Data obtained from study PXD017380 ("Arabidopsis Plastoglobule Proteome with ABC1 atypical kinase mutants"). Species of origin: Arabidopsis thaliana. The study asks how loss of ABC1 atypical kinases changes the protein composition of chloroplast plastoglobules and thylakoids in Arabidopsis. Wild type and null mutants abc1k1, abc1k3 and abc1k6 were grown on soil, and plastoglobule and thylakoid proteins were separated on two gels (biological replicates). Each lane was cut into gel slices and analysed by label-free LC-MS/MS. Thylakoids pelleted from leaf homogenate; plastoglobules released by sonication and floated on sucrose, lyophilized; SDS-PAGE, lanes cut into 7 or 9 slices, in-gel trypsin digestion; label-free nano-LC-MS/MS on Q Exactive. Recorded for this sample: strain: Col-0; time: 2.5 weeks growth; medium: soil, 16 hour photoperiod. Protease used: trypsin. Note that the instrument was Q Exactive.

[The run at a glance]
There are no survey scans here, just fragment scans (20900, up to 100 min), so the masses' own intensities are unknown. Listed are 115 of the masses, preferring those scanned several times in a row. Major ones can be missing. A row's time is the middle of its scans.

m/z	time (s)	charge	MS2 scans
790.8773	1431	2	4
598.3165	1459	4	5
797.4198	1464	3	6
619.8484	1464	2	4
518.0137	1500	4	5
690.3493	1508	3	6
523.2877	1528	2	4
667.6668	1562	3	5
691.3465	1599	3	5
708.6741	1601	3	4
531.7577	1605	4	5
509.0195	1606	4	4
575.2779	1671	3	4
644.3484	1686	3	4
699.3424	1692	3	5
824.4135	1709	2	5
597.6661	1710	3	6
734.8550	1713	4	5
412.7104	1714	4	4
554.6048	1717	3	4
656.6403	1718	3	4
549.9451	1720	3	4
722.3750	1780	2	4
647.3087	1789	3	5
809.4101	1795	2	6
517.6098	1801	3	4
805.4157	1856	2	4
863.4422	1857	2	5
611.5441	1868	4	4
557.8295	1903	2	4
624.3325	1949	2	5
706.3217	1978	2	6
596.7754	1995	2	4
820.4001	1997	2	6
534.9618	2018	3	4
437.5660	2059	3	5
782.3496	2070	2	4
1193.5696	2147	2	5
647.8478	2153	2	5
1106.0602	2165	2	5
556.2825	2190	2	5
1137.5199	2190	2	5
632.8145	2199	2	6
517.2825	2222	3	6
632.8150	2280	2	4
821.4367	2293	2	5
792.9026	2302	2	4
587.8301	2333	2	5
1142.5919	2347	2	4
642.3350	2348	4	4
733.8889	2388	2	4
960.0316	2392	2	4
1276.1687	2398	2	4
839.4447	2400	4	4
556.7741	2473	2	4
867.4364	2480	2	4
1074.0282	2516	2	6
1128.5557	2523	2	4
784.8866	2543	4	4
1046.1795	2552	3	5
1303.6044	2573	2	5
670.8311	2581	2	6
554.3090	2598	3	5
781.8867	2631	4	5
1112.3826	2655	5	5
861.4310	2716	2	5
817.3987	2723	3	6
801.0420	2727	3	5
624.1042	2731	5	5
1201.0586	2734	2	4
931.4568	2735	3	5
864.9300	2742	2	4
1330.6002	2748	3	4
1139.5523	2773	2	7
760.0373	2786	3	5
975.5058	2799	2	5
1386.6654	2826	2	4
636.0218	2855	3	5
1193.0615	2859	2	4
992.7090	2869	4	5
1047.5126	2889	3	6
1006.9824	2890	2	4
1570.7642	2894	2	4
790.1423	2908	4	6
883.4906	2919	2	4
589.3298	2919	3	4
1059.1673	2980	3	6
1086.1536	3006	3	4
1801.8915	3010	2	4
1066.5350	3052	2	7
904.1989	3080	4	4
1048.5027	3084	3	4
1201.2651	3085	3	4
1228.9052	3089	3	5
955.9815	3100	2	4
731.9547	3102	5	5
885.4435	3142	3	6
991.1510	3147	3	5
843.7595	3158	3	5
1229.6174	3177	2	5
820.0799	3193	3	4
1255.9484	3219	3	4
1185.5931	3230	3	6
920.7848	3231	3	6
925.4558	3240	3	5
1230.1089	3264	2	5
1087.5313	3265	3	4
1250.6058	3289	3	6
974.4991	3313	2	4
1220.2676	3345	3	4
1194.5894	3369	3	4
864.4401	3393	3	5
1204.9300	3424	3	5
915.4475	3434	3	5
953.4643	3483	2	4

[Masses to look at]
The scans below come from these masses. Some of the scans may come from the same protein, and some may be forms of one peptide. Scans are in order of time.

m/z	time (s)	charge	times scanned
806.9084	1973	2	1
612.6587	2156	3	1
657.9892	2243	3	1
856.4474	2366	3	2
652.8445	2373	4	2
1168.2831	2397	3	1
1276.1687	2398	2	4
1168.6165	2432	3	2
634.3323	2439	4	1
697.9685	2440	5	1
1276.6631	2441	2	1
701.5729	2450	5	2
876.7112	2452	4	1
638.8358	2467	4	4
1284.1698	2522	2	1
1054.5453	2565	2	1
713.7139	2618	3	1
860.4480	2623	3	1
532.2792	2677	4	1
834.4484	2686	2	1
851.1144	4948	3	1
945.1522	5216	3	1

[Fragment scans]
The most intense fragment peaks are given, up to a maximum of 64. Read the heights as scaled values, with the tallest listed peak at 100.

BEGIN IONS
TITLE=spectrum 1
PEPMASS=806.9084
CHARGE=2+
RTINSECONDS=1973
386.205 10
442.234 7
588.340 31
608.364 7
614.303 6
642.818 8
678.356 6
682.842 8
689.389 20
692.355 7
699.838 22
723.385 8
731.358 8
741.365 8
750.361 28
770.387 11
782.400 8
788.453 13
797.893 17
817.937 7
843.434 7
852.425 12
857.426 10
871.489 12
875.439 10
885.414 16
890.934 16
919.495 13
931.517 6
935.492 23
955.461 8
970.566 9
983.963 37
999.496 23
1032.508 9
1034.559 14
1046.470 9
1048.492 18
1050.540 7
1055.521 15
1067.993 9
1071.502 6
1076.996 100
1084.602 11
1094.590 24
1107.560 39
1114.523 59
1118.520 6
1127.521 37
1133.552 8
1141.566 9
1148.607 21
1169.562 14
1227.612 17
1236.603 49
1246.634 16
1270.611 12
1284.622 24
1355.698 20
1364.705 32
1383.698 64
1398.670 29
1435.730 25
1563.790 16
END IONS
Putative IDs:
* ITNGLDFEDKLHPGG (0.99)
Protein: Chlorophyll a-b binding protein CP26, chloroplastic (LHCB5, Q9XF89)
Ion assignments: b(12) (1383.698), y(10) (1114.523), y(13) (1398.670), y(14)++ (750.361), y(12) (1284.622), y(9) (999.496), y(13)++ (699.838), a(12) (1355.698), p-H2O++ (797.893), y(11) (1227.612), b(11) (1246.634), y(8) (852.425), b(4) (386.205), y(7) (723.385), b(10) (1133.552), y(14)-H2O++ (741.365), y(12)++ (642.818), b(12)++ (692.355), y(11)++ (614.303)

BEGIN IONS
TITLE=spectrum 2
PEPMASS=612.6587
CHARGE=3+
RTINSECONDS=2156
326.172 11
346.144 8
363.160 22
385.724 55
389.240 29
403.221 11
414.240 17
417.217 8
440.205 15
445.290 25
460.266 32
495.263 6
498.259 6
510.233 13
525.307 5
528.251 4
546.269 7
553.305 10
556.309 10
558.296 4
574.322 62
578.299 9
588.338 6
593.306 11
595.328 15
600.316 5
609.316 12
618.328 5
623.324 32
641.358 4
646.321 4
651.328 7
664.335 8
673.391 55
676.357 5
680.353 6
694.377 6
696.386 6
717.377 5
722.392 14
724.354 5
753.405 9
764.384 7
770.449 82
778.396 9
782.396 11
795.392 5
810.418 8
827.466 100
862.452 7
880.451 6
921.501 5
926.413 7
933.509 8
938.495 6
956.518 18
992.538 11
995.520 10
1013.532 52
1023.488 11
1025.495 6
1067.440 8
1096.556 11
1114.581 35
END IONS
Putative IDs:
* FIQAYVTGEGPVENLAK (0.99)
Protein: Chlorophyll a-b binding protein CP26, chloroplastic (LHCB5, Q9XF89)
Ion assignments: y(8) (827.466), y(7) (770.449), y(5) (574.322), y(7)++ (385.724), y(6) (673.391), y(10) (1013.532), y(11) (1114.581), b(5) (623.324), y(9) (956.518), y(8)++ (414.240), a(5) (595.328), b(6) (722.392), y(11)-H2O (1096.556), int. PVE (326.172), int. PVENL (553.305), y(5)-H2O (556.309), y(10)-H2O (995.520), b(8)-H2O (862.452), y(10)-H2O++ (498.259), b(8) (880.451), y(13)-NH3++ (680.353), y(9)-H2O (938.495)

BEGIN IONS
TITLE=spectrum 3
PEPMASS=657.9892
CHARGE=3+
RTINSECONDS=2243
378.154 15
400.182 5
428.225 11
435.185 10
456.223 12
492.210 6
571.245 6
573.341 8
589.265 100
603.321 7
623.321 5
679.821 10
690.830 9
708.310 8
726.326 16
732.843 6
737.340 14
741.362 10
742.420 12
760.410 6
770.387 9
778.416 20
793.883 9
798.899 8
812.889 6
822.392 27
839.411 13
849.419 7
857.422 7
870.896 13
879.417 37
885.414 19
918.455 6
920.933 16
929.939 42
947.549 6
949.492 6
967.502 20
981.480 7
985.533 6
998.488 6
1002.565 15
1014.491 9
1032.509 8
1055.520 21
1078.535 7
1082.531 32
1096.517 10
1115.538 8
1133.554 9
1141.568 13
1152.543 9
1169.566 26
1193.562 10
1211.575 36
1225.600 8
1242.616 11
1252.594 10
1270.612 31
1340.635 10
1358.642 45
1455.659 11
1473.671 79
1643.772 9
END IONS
Compared with scan 1, the neutral mass is about 359.14 Da heavier. Shared peaks include that scan's b(10). Shifted by that mass, divided by the ion's charge: that scan's y(7) to 1082.531 (y(10) here), y(8) to 1211.575 (y(11) here), y(9) to 1358.642 (y(12) here), y(10) to 1473.671 (y(13) here), y(11)++ to 793.883 (y(14)++ here).
Putative IDs:
* ITNGLDFEDKLHPGGPFD (0.99)
Protein: Chlorophyll a-b binding protein CP26, chloroplastic (LHCB5, Q9XF89)
Ion assignments: y(6) (589.265), y(13) (1473.671), y(12) (1358.642), y(17)++ (929.939), y(16)++ (879.417), y(11) (1211.575), y(10) (1082.531), y(15)++ (822.392), y(9) (967.502), y(17)-H2O++ (920.933), y(7) (726.326), y(13)++ (737.340), y(16)-NH3++ (870.896), y(8) (839.411), int. PGGPF (456.223), y(13)-H2O (1455.659), y(12)++ (679.821), y(12)-H2O (1340.635), y(4) (435.185), y(11)-H2O (1193.562), y(15) (1643.772), b(10) (1133.554), y(14)++ (793.883), b(10)-H2O (1115.538), y(7)-H2O (708.310), y(9)-H2O (949.492), y(5) (492.210), int. NGLD (400.182)

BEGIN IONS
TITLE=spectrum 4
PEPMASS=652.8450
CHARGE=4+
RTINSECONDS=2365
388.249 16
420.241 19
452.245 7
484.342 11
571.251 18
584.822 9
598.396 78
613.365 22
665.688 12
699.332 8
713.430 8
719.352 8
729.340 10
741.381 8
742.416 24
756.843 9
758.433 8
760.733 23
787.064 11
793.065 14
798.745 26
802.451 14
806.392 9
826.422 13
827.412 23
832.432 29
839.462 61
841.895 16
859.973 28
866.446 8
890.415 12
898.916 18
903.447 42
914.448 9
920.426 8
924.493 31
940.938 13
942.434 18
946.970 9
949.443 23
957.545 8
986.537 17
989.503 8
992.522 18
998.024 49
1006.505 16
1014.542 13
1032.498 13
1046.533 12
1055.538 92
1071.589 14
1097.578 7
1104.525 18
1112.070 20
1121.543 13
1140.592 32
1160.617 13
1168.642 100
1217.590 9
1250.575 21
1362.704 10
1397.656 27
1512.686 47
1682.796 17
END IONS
Relative to scan 3, this peptide measures about 636.41 Da heavier. Shifted by that mass, divided by the ion's charge: that scan's y(4) to 1071.589 (y(11) here), y(7) to 1362.704 (y(13) here), y(12)++ to 998.024 (y(18)++ here), y(13)++ to 1055.538 (y(19)++ here), y(14)++ to 1112.070 (y(20)++ here).
Putative IDs:
* ITNGLDFEDKLH(+57.02)PGGPFDPLGLAK (0.50)
* ITNGLDFEDK(+57.02)LHPGGPFDPLGLAK (0.35)
Protein: Chlorophyll a-b binding protein CP26, chloroplastic (LHCB5, Q9XF89)
Ion assignments (first sequence): y(12) (1168.642), y(19)++ (1055.538), y(6) (598.396), y(18)++ (998.024), y(21)++ (1140.592), y(17)++ (924.493), y(23)+++ (832.432), y(16)++ (859.973), y(22)+++ (798.745), y(21)+++ (760.733), y(20)++ (1112.070), int. PGGPFD (571.251), y(4) (388.249), y(11) (1071.589), y(15)++ (802.451), b(15)++ (826.422), y(10) (1014.542), b(8) (890.415), y(19)-H2O++ (1046.533), y(18)+++ (665.688), y(13) (1362.704), y(12)++ (584.822), y(7) (713.430), y(18)-NH3++ (989.503), y(9) (957.545)

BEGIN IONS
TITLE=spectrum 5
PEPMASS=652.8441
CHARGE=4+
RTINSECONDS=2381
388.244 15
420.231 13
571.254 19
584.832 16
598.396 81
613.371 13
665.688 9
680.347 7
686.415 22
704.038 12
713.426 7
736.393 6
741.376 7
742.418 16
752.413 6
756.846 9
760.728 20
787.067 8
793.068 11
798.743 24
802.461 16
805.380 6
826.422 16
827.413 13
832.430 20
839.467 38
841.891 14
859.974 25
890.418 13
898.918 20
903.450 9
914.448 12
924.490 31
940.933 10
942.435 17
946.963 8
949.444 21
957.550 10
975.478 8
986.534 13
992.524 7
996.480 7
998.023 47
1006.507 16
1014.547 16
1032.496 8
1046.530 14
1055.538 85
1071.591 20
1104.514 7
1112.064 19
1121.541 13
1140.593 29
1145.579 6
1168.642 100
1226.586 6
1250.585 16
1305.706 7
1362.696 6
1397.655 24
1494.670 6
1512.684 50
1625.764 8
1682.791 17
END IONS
Compared with scan 3, this peptide measures about 636.40 Da heavier. Shifted by that mass, divided by the ion's charge: scan 3's y(4) to 1071.591 (y(11) here), y(12)++ to 998.023 (y(18)++ here), y(13)++ to 1055.538 (y(19)++ here), y(14)++ to 1112.064 (y(20)++ here), y(15)++ to 1140.593 (y(21)++ here).
Putative IDs:
* ITNGLDFEDK(+57.02)LHPGGPFDPLGLAK (0.60)
* ITNGLDFEDKLH(+57.02)PGGPFDPLGLAK (0.10)
Protein: Chlorophyll a-b binding protein CP26, chloroplastic (LHCB5, Q9XF89), if the peptide is right
Ion assignments (first sequence): y(12) (1168.642), y(19)++ (1055.538), y(6) (598.396), y(18)++ (998.023), y(17)++ (924.490), y(21)++ (1140.593), y(16)++ (859.974), y(22)+++ (798.743), y(21)+++ (760.728), y(11) (1071.591), y(23)+++ (832.430), int. PGGPFD (571.254), y(20)++ (1112.064), y(12)++ (584.832), y(10) (1014.547), y(15)++ (802.461), b(15)++ (826.422), y(19)-H2O++ (1046.530), b(8) (890.418), y(19)+++ (704.038), y(9) (957.550), y(18)+++ (665.688), y(13) (1305.706), y(7) (713.426)

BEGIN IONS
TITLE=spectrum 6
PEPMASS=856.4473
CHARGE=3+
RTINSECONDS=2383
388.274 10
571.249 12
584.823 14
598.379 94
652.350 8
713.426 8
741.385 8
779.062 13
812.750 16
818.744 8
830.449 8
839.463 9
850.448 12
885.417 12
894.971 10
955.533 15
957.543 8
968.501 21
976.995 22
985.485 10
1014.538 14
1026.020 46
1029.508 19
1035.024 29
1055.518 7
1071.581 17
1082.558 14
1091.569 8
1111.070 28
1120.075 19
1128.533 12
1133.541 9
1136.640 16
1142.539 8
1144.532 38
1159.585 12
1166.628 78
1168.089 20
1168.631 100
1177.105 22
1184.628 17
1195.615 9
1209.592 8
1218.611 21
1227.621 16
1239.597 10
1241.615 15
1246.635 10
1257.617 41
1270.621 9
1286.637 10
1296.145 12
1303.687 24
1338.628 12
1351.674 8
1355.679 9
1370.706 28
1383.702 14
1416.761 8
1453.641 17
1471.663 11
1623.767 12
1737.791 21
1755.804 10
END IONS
Against scan 3, the neutral mass is about 595.37 Da heavier. The peaks in common include scan 3's b(10). Moved by the same mass, divided by the ion's charge: scan 3's y(6) to 1184.628 (y(12) here), y(13)++ to 1035.024 (y(19)++ here), y(14)++ to 1091.569 (y(20)++ here), y(15)++ to 1120.075 (y(21)++ here), y(16)++ to 1177.105 (y(22)++ here).
Putative IDs:
* ITNGLDFEDKLHP(+15.99)GGPFDPLGLAK (0.55)
* ITNGLDFEDKLH(+15.99)PGGPFDPLGLAK (0.20)
Protein: Chlorophyll a-b binding protein CP26, chloroplastic (LHCB5, Q9XF89), if the peptide is right
Ion assignments (first sequence): y(12)-H2O (1166.628), y(19)-H2O++ (1026.020), y(19)++ (1035.024), y(21)-H2O++ (1111.070), y(13)-H2O (1303.687), y(22)++ (1177.105), y(23)-H2O++ (1218.611), y(18)-H2O++ (968.501), y(22)-H2O++ (1168.089), y(21)++ (1120.075), y(11) (1071.581), y(12) (1184.628), y(23)++ (1227.621), y(20)-H2O++ (1082.558), b(12) (1383.702), p-H2O+++ (850.448), b(11) (1246.635), b(18)++ (985.485), y(17)-H2O++ (894.971), y(16)++ (839.463), b(10) (1133.541), y(20)++ (1091.569), y(14)-H2O (1416.761), y(9) (957.543), y(16)-H2O++ (830.449), y(7) (713.426), y(13)-H2O++ (652.350)

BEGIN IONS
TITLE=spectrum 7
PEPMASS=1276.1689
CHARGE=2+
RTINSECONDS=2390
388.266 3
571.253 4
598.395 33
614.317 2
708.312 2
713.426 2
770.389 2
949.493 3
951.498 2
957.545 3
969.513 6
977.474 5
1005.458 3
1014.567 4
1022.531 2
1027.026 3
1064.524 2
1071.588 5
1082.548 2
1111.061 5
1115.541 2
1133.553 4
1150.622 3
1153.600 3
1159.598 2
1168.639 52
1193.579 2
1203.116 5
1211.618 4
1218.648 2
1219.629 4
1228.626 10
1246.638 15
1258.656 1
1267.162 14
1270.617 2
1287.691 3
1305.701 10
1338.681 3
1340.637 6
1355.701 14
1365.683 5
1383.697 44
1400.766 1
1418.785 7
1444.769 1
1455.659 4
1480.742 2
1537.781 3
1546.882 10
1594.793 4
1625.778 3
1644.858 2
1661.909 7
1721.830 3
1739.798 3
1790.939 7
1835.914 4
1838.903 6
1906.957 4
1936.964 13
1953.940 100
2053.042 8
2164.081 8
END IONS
Against scan 3, the neutral mass is about 579.38 Da heavier. Recurring here: that scan's b(10). Shifted by that mass: scan 3's y(4) to 1014.567 (y(10) here), y(5) to 1071.588 (y(11) here), y(6) to 1168.639 (y(12) here), y(7) to 1305.701 (y(13) here), y(8) to 1418.785 (y(14) here).
Putative IDs:
* ITNGLDFEDKLHPGGPFDPLGLAK (0.99)
Protein: Chlorophyll a-b binding protein CP26, chloroplastic (LHCB5, Q9XF89)
Ion assignments: b(18) (1953.940), y(12) (1168.639), b(12) (1383.697), y(6) (598.395), b(11) (1246.638), p-H2O++ (1267.162), a(12) (1355.701), y(13) (1305.701), b(11)-H2O (1228.626), y(15) (1546.882), y(19) (2053.042), b(20) (2164.081), y(16) (1661.909), y(17) (1790.939), y(14) (1418.785), y(18)++ (969.513), b(17) (1838.903), b(12)-H2O (1365.683), y(11) (1071.588), b(23)++ (1203.116), b(18)++ (977.474), b(21)++ (1111.061), int. PGGPFD (571.253), b(15) (1594.793), y(23)++ (1219.629), y(10) (1014.567), b(10) (1133.553), y(13)-H2O (1287.691), b(9) (1005.458), y(12)-H2O (1150.622), b(14) (1537.781), y(9) (957.545), y(19)++ (1027.026), b(20)++ (1082.548), b(6) (614.317), y(7) (713.426), a(11) (1218.648), b(13) (1480.742), b(10)-H2O (1115.541), y(14)-H2O (1400.766)

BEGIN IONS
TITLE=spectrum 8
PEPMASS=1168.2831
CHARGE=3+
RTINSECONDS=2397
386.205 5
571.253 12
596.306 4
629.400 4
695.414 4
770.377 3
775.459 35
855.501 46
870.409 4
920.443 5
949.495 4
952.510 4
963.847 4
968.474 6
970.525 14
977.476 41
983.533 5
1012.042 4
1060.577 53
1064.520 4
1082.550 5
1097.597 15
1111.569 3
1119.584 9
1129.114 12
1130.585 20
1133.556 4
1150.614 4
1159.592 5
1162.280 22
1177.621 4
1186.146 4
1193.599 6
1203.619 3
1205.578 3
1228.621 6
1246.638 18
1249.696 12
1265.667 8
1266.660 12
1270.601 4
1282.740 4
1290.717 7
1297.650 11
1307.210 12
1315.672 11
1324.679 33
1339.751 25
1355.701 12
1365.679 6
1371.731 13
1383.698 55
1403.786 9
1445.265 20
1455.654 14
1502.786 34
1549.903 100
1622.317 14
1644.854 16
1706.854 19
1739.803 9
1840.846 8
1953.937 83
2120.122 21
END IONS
Against scan 7, the neutral mass is about 951.50 Da heavier. The peaks in common include that scan's b(10), b(11), b(12), b(18), b(18)++ and b(20)++. Shifted by that mass, divided by the ion's charge: that scan's y(6) to 1549.903 (y(15) here), y(12) to 2120.122 (y(21) here), y(18)++ to 1445.265 (y(27)++ here), y(19)++ to 1502.786 (y(28)++ here).
Putative IDs:
* ITNGLDFEDKLHPGGPFDPLGLAKDPEQGALLK (0.99)
Protein: Chlorophyll a-b binding protein CP26, chloroplastic (LHCB5, Q9XF89)
Ion assignments: y(15) (1549.903), b(18) (1953.937), b(12) (1383.698), y(21)++ (1060.577), y(8) (855.501), b(18)++ (977.476), y(15)++ (775.459), y(28)++ (1502.786), b(25)++ (1324.679), y(13) (1339.751), p-H2O+++ (1162.280), y(21) (2120.122), y(32)+++ (1130.585), y(27)++ (1445.265), b(11) (1246.638), y(31)++ (1644.854), b(31)++ (1622.317), y(9) (970.525), y(26)++ (1371.731), y(25)++ (1307.210), a(12) (1355.701), y(24)++ (1249.696), y(22)++ (1129.114), int. PGGPFD (571.253), b(25)-H2O++ (1315.672), b(11)-H2O (1228.621), b(12)-H2O (1365.679), b(18)-H2O++ (968.474), b(4) (386.205), b(20)++ (1082.550), y(19)++ (983.533), b(10) (1133.556), y(9)-H2O (952.510), y(20)++ (1012.042), y(12) (1282.740), y(6) (629.400), b(6)-H2O (596.306)

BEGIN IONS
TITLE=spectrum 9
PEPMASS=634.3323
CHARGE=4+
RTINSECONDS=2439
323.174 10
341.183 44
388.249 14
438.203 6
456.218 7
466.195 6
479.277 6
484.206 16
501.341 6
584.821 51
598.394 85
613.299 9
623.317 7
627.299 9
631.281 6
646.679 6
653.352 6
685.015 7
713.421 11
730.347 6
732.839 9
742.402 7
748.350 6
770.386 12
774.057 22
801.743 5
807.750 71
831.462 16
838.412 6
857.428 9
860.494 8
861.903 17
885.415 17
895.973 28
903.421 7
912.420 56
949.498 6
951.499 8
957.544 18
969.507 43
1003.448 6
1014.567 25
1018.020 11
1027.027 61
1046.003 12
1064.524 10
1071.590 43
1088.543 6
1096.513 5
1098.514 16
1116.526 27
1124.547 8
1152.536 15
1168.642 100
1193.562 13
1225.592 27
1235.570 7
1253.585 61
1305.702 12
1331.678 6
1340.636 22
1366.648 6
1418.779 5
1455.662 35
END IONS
Against scan 7, this peptide measures about 17.02 Da lighter. Recurring here: that scan's y(9), y(10), y(11), y(12), y(13), y(14), y(18)++ and y(19)++. Moved by the same mass: that scan's b(10) to 1116.526, b(12) to 1366.648.
Putative IDs:
* ITN(-17.03)GLDFEDKLHPGGPFDPLGLAK (0.70)
Protein: Chlorophyll a-b binding protein CP26, chloroplastic (LHCB5, Q9XF89), if the peptide is right
Ion assignments: y(12) (1168.642), y(6) (598.394), y(23)+++ (807.750), y(19)++ (1027.027), y(12)++ (584.821), y(18)++ (969.507), y(11) (1071.590), y(17)++ (895.973), b(10) (1116.526), y(10) (1014.567), y(22)+++ (774.057), y(9) (957.544), y(16)++ (831.462), b(10)-H2O (1098.514), y(4) (388.249), y(13) (1305.702), y(7) (713.421), y(19)-H2O++ (1018.020), y(8) (860.494), b(12)+++ (456.218), y(19)+++ (685.015), y(13)++ (653.352), y(18)+++ (646.679), y(9)++ (479.277), y(5) (501.341), b(12) (1366.648), y(14) (1418.779)

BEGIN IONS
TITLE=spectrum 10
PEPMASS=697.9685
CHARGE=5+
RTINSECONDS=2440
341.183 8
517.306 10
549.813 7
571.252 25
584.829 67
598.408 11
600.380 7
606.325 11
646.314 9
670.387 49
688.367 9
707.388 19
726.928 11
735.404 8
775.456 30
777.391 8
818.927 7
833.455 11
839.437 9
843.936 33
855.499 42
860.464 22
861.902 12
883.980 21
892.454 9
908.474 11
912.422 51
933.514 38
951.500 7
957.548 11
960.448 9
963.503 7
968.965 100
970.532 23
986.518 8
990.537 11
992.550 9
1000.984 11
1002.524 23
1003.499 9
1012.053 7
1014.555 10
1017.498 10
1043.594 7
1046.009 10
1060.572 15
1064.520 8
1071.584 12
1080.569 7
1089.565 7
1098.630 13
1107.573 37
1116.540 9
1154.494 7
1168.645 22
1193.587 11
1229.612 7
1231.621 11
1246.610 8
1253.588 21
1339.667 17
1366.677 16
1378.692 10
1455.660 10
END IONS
Putative IDs:
* ITN(-17.03)GLDFEDKLHPGGPFDPLGLAKDPEQGALLK (0.35)
Protein: Chlorophyll a-b binding protein CP26, chloroplastic (LHCB5, Q9XF89), if the peptide is right
Ion assignments: b(18)++ (968.965), y(13)++ (670.387), y(8) (855.499), y(15)++ (775.456), int. PGGPFD (571.252), y(9) (970.532), y(21)+++ (707.388), b(12) (1366.677), y(21)++ (1060.572), y(10) (1098.630), y(14)++ (726.928), y(24)+++ (833.455), b(19)++ (1017.498), y(15)+++ (517.306), b(18)+++ (646.314), b(18)-NH3++ (960.448), b(10) (1116.540), b(24)+++ (839.437), int. KDP (341.183), y(20)++ (1012.053), b(11) (1229.612), y(10)++ (549.813)

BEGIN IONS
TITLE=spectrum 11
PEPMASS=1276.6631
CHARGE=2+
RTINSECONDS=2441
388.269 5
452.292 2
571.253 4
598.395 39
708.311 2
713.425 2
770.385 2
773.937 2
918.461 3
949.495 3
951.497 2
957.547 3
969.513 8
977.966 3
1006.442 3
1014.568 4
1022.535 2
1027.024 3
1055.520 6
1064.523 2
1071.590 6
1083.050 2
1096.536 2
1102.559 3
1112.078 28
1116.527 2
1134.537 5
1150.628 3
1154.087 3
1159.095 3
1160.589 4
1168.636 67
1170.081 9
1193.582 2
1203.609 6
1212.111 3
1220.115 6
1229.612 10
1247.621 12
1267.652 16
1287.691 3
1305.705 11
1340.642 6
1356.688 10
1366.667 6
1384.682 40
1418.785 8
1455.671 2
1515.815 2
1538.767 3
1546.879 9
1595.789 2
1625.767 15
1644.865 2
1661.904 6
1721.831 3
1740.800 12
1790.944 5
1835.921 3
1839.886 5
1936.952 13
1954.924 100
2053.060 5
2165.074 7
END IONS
Compared with scan 7, this peptide measures about 0.99 Da heavier. The peaks in common include that scan's y(13), y(14), y(15), y(16), y(17), y(18)++, y(19) and y(19)++. Shifted by that mass: that scan's b(9) to 1006.442, b(10) to 1134.537, b(11) to 1247.621, b(12) to 1384.682, b(14) to 1538.767.
Putative IDs:
* ITN(+0.98)GLDFEDKLHPGGPFDPLGLAK (0.98)
Protein: Chlorophyll a-b binding protein CP26, chloroplastic (LHCB5, Q9XF89)
Ion assignments: b(18) (1954.924), y(12) (1168.636), b(12) (1384.682), y(6) (598.395), y(21)++ (1112.078), p-H2O++ (1267.652), b(11) (1247.621), y(13) (1305.705), a(12) (1356.688), b(11)-H2O (1229.612), y(15) (1546.879), y(18)++ (969.513), y(14) (1418.785), b(20) (2165.074), y(23)++ (1220.115), y(16) (1661.904), b(12)-H2O (1366.667), b(23)++ (1203.609), y(11) (1071.590), y(17) (1790.944), y(19) (2053.060), b(17) (1839.886), b(10) (1134.537), y(22)-H2O++ (1160.589), int. PGGPFD (571.253), y(10) (1014.568), b(18)++ (977.966), b(9) (1006.442), y(13)-H2O (1287.691), y(19)++ (1027.024), b(22)-H2O++ (1159.095), y(12)-H2O (1150.628), y(9) (957.547), b(14) (1538.767), b(15) (1595.789), b(10)-H2O (1116.527), b(20)++ (1083.050), int. PLGLA (452.292), y(15)++ (773.937), y(16)-NH3 (1644.865), y(7) (713.425)

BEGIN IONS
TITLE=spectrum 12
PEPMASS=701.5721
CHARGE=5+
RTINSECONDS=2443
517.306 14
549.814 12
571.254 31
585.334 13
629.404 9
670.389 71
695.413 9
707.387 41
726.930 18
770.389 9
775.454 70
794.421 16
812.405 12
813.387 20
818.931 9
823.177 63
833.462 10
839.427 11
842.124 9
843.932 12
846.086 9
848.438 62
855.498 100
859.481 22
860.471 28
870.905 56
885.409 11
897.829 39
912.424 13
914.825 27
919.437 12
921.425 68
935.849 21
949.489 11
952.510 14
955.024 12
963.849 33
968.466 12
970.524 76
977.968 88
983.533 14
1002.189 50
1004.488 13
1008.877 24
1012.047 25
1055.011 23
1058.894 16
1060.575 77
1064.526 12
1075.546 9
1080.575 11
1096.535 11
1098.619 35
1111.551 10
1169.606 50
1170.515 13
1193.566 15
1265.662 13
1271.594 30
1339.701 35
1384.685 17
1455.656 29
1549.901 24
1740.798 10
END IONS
Relative to scan 8, this peptide measures about 1.00 Da heavier. The peaks in common include scan 8's y(6), y(8), y(9), y(15), y(15)++, y(19)++, y(20)++ and y(21)++. Moved by the same mass, divided by the ion's charge: scan 8's b(12) to 1384.685, b(18)++ to 977.968.
Putative IDs:
* ITN(+0.98)GLDFEDKLHPGGPFDPLGLAKDPEQGALLK (0.85)
Protein: Chlorophyll a-b binding protein CP26, chloroplastic (LHCB5, Q9XF89)
Ion assignments: y(8) (855.498), b(18)++ (977.968), y(21)++ (1060.575), y(9) (970.524), y(13)++ (670.389), y(15)++ (775.454), y(28)+++ (1002.189), y(21)+++ (707.387), y(10) (1098.619), y(27)+++ (963.849), int. PGGPFD (571.254), y(26)+++ (914.825), y(20)++ (1012.047), y(15) (1549.901), y(14)++ (726.930), b(12) (1384.685), y(30)+++ (1058.894), y(15)+++ (517.306), y(19)++ (983.533), y(9)-H2O (952.510), y(11)++ (585.334), y(18)++ (955.024), y(10)++ (549.814), b(21)++ (1111.551), y(24)+++ (833.462), y(6) (629.404)

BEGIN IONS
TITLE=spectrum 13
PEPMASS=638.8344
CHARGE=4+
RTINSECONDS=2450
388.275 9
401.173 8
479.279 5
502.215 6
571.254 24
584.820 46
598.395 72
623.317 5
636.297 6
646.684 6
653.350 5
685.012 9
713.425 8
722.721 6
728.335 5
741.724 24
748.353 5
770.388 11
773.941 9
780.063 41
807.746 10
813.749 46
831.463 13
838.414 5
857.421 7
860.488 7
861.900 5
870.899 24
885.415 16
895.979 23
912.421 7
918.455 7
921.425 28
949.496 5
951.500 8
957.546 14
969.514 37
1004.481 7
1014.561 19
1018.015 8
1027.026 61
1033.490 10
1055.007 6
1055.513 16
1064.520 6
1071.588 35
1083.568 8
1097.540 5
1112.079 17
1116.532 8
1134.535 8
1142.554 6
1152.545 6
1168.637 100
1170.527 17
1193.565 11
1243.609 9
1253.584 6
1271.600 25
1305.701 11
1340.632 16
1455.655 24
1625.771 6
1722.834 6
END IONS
Same neutral mass as scan 11, at another charge and at about the same time. Shared peaks include scan 11's y(10), y(11), y(12), y(13), y(15)++, y(18)++, y(19)++ and y(21)++.
Putative IDs:
* ITN(+0.98)GLDFEDKLHPGGPFDPLGLAK (0.95)
Protein: Chlorophyll a-b binding protein CP26, chloroplastic (LHCB5, Q9XF89)
Ion assignments: y(12) (1168.637), y(6) (598.395), y(19)++ (1027.026), y(23)+++ (813.749), y(12)++ (584.820), y(22)+++ (780.063), y(18)++ (969.514), y(11) (1071.588), y(21)+++ (741.724), int. PGGPFD (571.254), y(17)++ (895.979), y(10) (1014.561), y(21)++ (1112.079), y(9) (957.546), y(16)++ (831.463), y(13) (1305.701), y(19)+++ (685.012), y(15)++ (773.941), y(7) (713.425), b(10)-H2O (1116.532), b(10) (1134.535), y(20)++ (1083.568), y(19)-H2O++ (1018.015), y(8) (860.488), y(20)+++ (722.721), y(18)+++ (646.684), y(9)++ (479.279), y(13)++ (653.350), b(16)-NH3++ (838.414)

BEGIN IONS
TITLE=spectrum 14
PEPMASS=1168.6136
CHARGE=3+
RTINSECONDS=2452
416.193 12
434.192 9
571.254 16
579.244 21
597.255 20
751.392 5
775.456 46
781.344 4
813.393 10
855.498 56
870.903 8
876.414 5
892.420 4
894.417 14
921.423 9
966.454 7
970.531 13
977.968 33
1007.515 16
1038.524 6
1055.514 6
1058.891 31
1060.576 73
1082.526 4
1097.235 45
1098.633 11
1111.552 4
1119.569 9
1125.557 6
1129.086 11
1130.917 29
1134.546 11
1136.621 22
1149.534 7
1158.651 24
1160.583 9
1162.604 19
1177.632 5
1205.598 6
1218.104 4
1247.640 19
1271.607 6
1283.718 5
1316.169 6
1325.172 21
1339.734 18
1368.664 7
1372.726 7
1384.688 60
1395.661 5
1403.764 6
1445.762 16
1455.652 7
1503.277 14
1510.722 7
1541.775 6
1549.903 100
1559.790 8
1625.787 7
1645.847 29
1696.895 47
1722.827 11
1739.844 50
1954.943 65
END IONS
The same neutral mass and time as scan 12, whose b(21)++, y(8), y(9), y(10), y(15), y(15)++, y(21)++ and y(30)+++ recur. So this is probably the same peptide, though this scan can't settle it alone.
Putative IDs: not identified

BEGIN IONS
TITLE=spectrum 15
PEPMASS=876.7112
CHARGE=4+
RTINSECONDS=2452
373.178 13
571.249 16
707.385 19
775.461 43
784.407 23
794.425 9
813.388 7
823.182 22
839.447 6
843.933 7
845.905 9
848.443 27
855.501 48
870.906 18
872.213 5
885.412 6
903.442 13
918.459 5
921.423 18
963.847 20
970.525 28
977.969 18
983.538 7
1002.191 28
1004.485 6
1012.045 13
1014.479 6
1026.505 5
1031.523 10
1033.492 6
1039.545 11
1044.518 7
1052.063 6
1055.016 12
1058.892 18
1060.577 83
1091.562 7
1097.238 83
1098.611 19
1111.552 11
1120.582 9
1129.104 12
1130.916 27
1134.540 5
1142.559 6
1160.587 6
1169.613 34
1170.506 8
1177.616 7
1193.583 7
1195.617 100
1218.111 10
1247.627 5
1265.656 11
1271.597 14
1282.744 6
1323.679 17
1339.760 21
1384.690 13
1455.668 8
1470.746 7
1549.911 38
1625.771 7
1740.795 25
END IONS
The same neutral mass as scan 12, in a different charge state and at about the same time. Recurring here: scan 12's y(15)++, y(19)++, y(20)++, y(21)++, y(21)+++, y(27)+++, y(28)+++ and y(30)+++.
Putative IDs:
* ITN(+0.98)GLDFEDKLHPGGPFDPLGLAKDPEQGALLK (0.85)
Protein: Chlorophyll a-b binding protein CP26, chloroplastic (LHCB5, Q9XF89)
Ion assignments: y(21)++ (1060.577), y(31)+++ (1097.238), y(8) (855.501), y(15)++ (775.461), y(15) (1549.911), y(28)+++ (1002.191), y(9) (970.525), y(32)++++ (848.443), y(32)+++ (1130.916), y(31)++++ (823.182), y(13) (1339.760), y(27)+++ (963.847), y(21)+++ (707.385), y(10) (1098.611), y(30)+++ (1058.892), b(18)++ (977.969), b(12) (1384.690), y(20)++ (1012.045), y(22)++ (1129.104), b(21)++ (1111.552), y(22)-NH3++ (1120.582), y(30)++++ (794.425), y(19)++ (983.538), b(30)+++ (1044.518), y(12) (1282.744), y(21)-NH3++ (1052.063), b(19)++ (1026.505), b(11) (1247.627), b(10) (1134.540), p-H2O++++ (872.213)

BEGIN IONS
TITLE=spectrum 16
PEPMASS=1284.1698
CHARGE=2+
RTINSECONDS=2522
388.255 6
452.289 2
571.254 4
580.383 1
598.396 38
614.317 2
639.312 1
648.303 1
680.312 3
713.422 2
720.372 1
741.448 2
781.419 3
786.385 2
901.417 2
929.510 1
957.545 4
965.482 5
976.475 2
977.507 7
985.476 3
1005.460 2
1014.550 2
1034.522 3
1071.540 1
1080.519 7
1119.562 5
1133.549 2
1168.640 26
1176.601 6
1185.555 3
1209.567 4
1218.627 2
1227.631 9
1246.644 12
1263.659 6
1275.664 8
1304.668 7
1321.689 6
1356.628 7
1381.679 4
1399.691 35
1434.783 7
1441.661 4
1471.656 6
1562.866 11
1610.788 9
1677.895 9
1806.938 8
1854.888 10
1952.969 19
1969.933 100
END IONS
Relative to scan 7, this peptide measures about 16.00 Da heavier. Recurring here: that scan's b(9), b(10), b(11), y(6), y(7), y(9), y(10) and y(12). Shifted by that mass, divided by the ion's charge: that scan's b(12) to 1399.691, b(15) to 1610.788, b(17) to 1854.888, b(18) to 1969.933, b(18)++ to 985.476.
Putative IDs:
* ITNGLDFEDKLH(+15.99)PGGPFDPLGLAK (0.90)
Protein: Chlorophyll a-b binding protein CP26, chloroplastic (LHCB5, Q9XF89)
Ion assignments: b(18) (1969.933), y(6) (598.396), b(12) (1399.691), y(12) (1168.640), b(11) (1246.644), y(15) (1562.866), b(17) (1854.888), y(16) (1677.895), y(23)++ (1227.631), b(15) (1610.788), y(17) (1806.938), p-NH3++ (1275.664), y(18)++ (977.507), y(14) (1434.783), y(13)-NH3 (1304.668), y(4) (388.255), y(13) (1321.689), int. PGGPFD (571.254), b(12)-H2O (1381.679), y(9) (957.545), b(18)++ (985.476), y(7) (713.422), b(10) (1133.549), int. PLGLA (452.289), b(18)-H2O++ (976.475), y(23)-H2O++ (1218.627), b(6) (614.317), b(9) (1005.460), y(10) (1014.550)

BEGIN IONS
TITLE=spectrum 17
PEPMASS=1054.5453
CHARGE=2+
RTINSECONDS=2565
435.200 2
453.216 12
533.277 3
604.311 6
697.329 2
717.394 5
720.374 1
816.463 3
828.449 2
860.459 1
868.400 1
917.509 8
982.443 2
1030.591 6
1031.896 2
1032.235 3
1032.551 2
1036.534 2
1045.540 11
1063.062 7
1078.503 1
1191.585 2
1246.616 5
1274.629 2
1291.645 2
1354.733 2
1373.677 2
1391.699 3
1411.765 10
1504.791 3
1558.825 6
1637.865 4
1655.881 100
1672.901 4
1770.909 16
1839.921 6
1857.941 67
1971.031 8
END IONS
Putative IDs:
* HLSDPFGNN(-17.03)LLTVIAGTAER (0.45)
Protein: Chlorophyll a-b binding protein CP26, chloroplastic (LHCB5, Q9XF89), if the peptide is right
Ion assignments: y(16) (1655.881), y(18) (1857.941), y(17) (1770.909), b(4) (453.216), p-H2O++ (1045.540), y(14) (1411.765), y(9) (917.509), y(19) (1971.031), y(10) (1030.591), y(18)-H2O (1839.921), y(15) (1558.825), y(6) (604.311), y(7) (717.394), y(16)-H2O (1637.865), y(8) (816.463), b(13) (1391.699), b(14) (1504.791), y(5) (533.277), y(16)++ (828.449), b(4)-H2O (435.200), b(13)-H2O (1373.677), b(12)-H2O (1274.629), y(13) (1354.733), b(11) (1191.585), b(6) (697.329), b(10) (1078.503), b(8) (868.400)

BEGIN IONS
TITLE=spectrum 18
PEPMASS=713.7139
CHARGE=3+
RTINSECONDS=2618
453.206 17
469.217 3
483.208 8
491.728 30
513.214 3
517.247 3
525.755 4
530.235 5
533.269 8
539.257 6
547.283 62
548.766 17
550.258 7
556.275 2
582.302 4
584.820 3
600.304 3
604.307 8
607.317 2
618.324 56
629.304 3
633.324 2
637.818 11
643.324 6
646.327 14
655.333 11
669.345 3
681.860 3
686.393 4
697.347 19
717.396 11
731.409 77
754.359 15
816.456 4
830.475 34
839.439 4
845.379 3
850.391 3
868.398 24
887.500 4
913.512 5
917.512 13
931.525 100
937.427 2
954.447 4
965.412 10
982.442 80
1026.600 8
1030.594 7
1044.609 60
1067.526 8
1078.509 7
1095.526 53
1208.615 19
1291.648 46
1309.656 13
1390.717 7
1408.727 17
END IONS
Putative IDs:
* HLSDPFGNNLLTVIAGTAE(+14.02)R (0.75)
* HLSDPFGNNLLTVIAGTAER(+14.02) (0.10)
Protein: Chlorophyll a-b binding protein CP26, chloroplastic (LHCB5, Q9XF89)
Ion assignments (first sequence): y(9) (931.525), b(9) (982.442), y(7) (731.409), y(5) (547.283), y(10) (1044.609), y(6) (618.324), b(10) (1095.526), b(12)-H2O (1291.648), y(8) (830.475), b(9)++ (491.728), b(8) (868.398), b(11) (1208.615), b(13) (1408.727), b(7) (754.359), b(12)-H2O++ (646.327), b(12) (1309.656), b(12)++ (655.333), b(9)-NH3 (965.412), a(10) (1067.526), b(9)-NH3++ (483.208), y(10)-H2O (1026.600), b(13)-H2O (1390.717), b(10)-NH3 (1078.509), b(10)-H2O++ (539.257), int. PFGNNL (643.324), int. PFGNN (530.235), y(9)-H2O (913.512), a(9) (954.447), b(8)-H2O (850.391)

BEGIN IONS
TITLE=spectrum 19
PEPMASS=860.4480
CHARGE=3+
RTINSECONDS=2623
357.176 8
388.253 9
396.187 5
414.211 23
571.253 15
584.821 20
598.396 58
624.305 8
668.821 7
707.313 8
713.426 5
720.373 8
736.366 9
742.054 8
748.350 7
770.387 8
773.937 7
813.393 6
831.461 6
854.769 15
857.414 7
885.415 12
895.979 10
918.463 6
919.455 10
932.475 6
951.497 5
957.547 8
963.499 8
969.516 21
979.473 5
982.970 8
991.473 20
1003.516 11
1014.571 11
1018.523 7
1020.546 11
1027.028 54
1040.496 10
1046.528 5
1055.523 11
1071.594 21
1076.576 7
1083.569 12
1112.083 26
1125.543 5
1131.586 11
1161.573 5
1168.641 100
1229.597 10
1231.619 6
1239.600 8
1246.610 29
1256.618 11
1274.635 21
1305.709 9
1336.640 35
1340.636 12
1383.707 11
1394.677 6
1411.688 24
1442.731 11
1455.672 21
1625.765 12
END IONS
Putative IDs:
* IT(+27.99)NGLDFEDKLHPGGPFDPLGLAK (0.45)
* (+27.99)-ITNGLDFEDKLHPGGPFDPLGLAK (0.35)
Protein: Chlorophyll a-b binding protein CP26, chloroplastic (LHCB5, Q9XF89)
Ion assignments (first sequence): y(12) (1168.641), y(6) (598.396), y(19)++ (1027.028), y(21)++ (1112.083), b(12) (1411.688), y(18)++ (969.516), b(11) (1274.635), y(11) (1071.594), y(12)++ (584.821), b(18)++ (991.473), int. PGGPFD (571.253), p-NH3+++ (854.769), y(20)++ (1083.569), y(10) (1014.571), b(11)-H2O (1256.618), y(17)++ (895.979), y(13) (1305.709), y(4) (388.253), y(9) (957.547), b(18)-NH3++ (982.970), b(6)-H2O (624.305), b(3) (357.176), y(19)-NH3++ (1018.523), y(15)++ (773.937), b(12)-NH3 (1394.677), y(16)++ (831.461), b(4)-H2O (396.187), y(7) (713.426)

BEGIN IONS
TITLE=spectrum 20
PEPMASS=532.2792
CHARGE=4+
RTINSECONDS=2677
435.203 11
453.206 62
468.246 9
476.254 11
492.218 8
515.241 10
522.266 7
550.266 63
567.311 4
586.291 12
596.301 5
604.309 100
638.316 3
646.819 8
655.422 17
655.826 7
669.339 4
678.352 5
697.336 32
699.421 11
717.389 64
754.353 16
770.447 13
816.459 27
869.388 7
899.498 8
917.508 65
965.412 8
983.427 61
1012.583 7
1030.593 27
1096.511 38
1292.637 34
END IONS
Putative IDs:
* HLSDPFGNN(+0.98)LLTVIAGTAER (0.50)
* HLSDPFGN(+0.98)NLLTVIAGTAER (0.45)
Protein: Chlorophyll a-b binding protein CP26, chloroplastic (LHCB5, Q9XF89)
Ion assignments (first sequence): y(6) (604.309), y(9) (917.508), y(7) (717.389), b(5) (550.266), b(4) (453.206), b(9) (983.427), b(10) (1096.511), b(12)-H2O (1292.637), b(6) (697.336), y(8) (816.459), y(10) (1030.593), b(7) (754.353), y(6)-H2O (586.291), y(4) (476.254), b(4)-H2O (435.203), y(9)-H2O (899.498), b(9)++ (492.218), b(12)-H2O++ (646.819), b(9)-H2O (965.412), a(5) (522.266), y(10)-H2O (1012.583), b(12)++ (655.826), b(11)-H2O++ (596.301), a(6) (669.339)

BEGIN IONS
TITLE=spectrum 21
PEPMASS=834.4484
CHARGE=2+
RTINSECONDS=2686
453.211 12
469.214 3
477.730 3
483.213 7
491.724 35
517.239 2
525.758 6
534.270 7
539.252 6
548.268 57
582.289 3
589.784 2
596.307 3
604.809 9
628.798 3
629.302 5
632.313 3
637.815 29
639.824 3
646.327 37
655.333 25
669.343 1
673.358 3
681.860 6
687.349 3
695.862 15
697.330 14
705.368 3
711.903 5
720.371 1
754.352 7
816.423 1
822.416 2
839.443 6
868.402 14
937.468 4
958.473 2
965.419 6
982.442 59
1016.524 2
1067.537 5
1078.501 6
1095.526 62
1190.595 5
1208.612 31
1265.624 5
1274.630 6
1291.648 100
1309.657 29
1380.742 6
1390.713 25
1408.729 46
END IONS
Putative IDs:
* HLSDPFGNNLLTVIAG (0.99)
Protein: Chlorophyll a-b binding protein CP26, chloroplastic (LHCB5, Q9XF89)
Ion assignments: b(12)-H2O (1291.648), b(10) (1095.526), b(9) (982.442), b(10)++ (548.268), b(13) (1408.729), b(12)-H2O++ (646.327), b(9)++ (491.724), b(11) (1208.612), b(12) (1309.657), b(13)-H2O (1390.713), b(12)++ (655.333), b(13)-H2O++ (695.862), b(6) (697.330), b(8) (868.402), b(4) (453.211), b(11)++ (604.809), b(9)-NH3++ (483.213), b(7) (754.352), b(9)-NH3 (965.419), a(13) (1380.742), b(10)-NH3 (1078.501), b(11)-H2O (1190.595), a(10) (1067.537), a(6) (669.343)

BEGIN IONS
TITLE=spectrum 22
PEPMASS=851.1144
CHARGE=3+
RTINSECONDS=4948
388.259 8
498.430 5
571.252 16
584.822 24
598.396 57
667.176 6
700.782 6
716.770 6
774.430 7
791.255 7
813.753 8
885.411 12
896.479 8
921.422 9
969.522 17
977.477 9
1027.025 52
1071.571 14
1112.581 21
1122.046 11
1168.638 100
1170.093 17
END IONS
Same neutral mass as scan 7, in a different charge state, but 43 min later. Recurring here: that scan's b(18)++, y(6), y(11), y(12), y(18)++ and y(19)++.
Putative IDs:
* ITNGLDFEDKLHPGGPFDPLGLAK (0.90)
Protein: Chlorophyll a-b binding protein CP26, chloroplastic (LHCB5, Q9XF89)
Ion assignments: y(12) (1168.638), y(6) (598.396), y(19)++ (1027.025), y(12)++ (584.822), y(18)++ (969.522), int. PGGPFD (571.252), y(11) (1071.571), b(18)++ (977.477), y(4) (388.259)

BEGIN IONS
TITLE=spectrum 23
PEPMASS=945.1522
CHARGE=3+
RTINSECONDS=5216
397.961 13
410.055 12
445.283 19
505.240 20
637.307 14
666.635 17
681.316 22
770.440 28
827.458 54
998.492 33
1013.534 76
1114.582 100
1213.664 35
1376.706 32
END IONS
Against scan 2, this peptide measures about 997.48 Da heavier. Shared peaks include that scan's y(7), y(8), y(10) and y(11).
Putative IDs:
* LAMFAM(+15.99)LGFFIQAYVTGEGPVENLAK (0.50)
* LAM(+15.99)FAMLGFFIQAYVTGEGPVENLAK (0.40)
Protein: Chlorophyll a-b binding protein CP26, chloroplastic (LHCB5, Q9XF89)
Ion assignments (first sequence): y(11) (1114.582), y(10) (1013.534), y(8) (827.458), y(12) (1213.664), b(9) (998.492), y(13) (1376.706), y(7) (770.440), b(6) (681.316), y(4) (445.283)

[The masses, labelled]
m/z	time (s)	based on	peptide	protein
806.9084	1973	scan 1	ITNGLDFEDKLHPGG	LHCB5
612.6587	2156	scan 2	FIQAYVTGEGPVENLAK	LHCB5
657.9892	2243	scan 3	ITNGLDFEDKLHPGGPFD	LHCB5
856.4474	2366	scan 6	ITNGLDFEDKLHP(+15.99)GGPFDPLGLAK (uncertain)	LHCB5, if the peptide is right
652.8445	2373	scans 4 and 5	ITNGLDFEDK(+57.02)LHPGGPFDPLGLAK (uncertain)	LHCB5, if the peptide is right
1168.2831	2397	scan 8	ITNGLDFEDKLHPGGPFDPLGLAKDPEQGALLK	LHCB5
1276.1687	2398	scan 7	ITNGLDFEDKLHPGGPFDPLGLAK	LHCB5
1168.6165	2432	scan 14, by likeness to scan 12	ITN(+0.98)GLDFEDKLHPGGPFDPLGLAKDPEQGALLK	LHCB5
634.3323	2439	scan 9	ITN(-17.03)GLDFEDKLHPGGPFDPLGLAK (uncertain)	LHCB5, if the peptide is right
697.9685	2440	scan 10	ITN(-17.03)GLDFEDKLHPGGPFDPLGLAKDPEQGALLK (only a guess)	LHCB5, if the peptide is right
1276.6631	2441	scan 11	ITN(+0.98)GLDFEDKLHPGGPFDPLGLAK	LHCB5
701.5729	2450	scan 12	ITN(+0.98)GLDFEDKLHPGGPFDPLGLAKDPEQGALLK	LHCB5
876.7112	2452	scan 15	ITN(+0.98)GLDFEDKLHPGGPFDPLGLAKDPEQGALLK	LHCB5
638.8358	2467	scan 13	ITN(+0.98)GLDFEDKLHPGGPFDPLGLAK	LHCB5
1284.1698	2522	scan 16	ITNGLDFEDKLH(+15.99)PGGPFDPLGLAK	LHCB5
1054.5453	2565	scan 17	HLSDPFGNN(-17.03)LLTVIAGTAER (only a guess)	LHCB5, if the peptide is right
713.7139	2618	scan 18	HLSDPFGNNLLTVIAGTAE(+14.02)R (site uncertain)	LHCB5
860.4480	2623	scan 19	IT(+27.99)NGLDFEDKLHPGGPFDPLGLAK (site uncertain)	LHCB5
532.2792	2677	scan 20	HLSDPFGNN(+0.98)LLTVIAGTAER (site uncertain)	LHCB5
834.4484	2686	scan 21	HLSDPFGNNLLTVIAG	LHCB5
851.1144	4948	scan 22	ITNGLDFEDKLHPGGPFDPLGLAK	LHCB5
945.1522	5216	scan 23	LAMFAM(+15.99)LGFFIQAYVTGEGPVENLAK (site uncertain)	LHCB5

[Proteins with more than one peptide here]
- Scans 1, 2, 3, 4, 7, 8, 11, 12, 13, 15, 16, 18, 19, 20, 21, 22 and 23: 8 peptides of Chlorophyll a-b binding protein CP26, chloroplastic (LHCB5, Q9XF89). These scans cover residues 190-222 and 231-276 of its 280 residues. Scans 5, 6, 9, 10 and 17 may belong here too.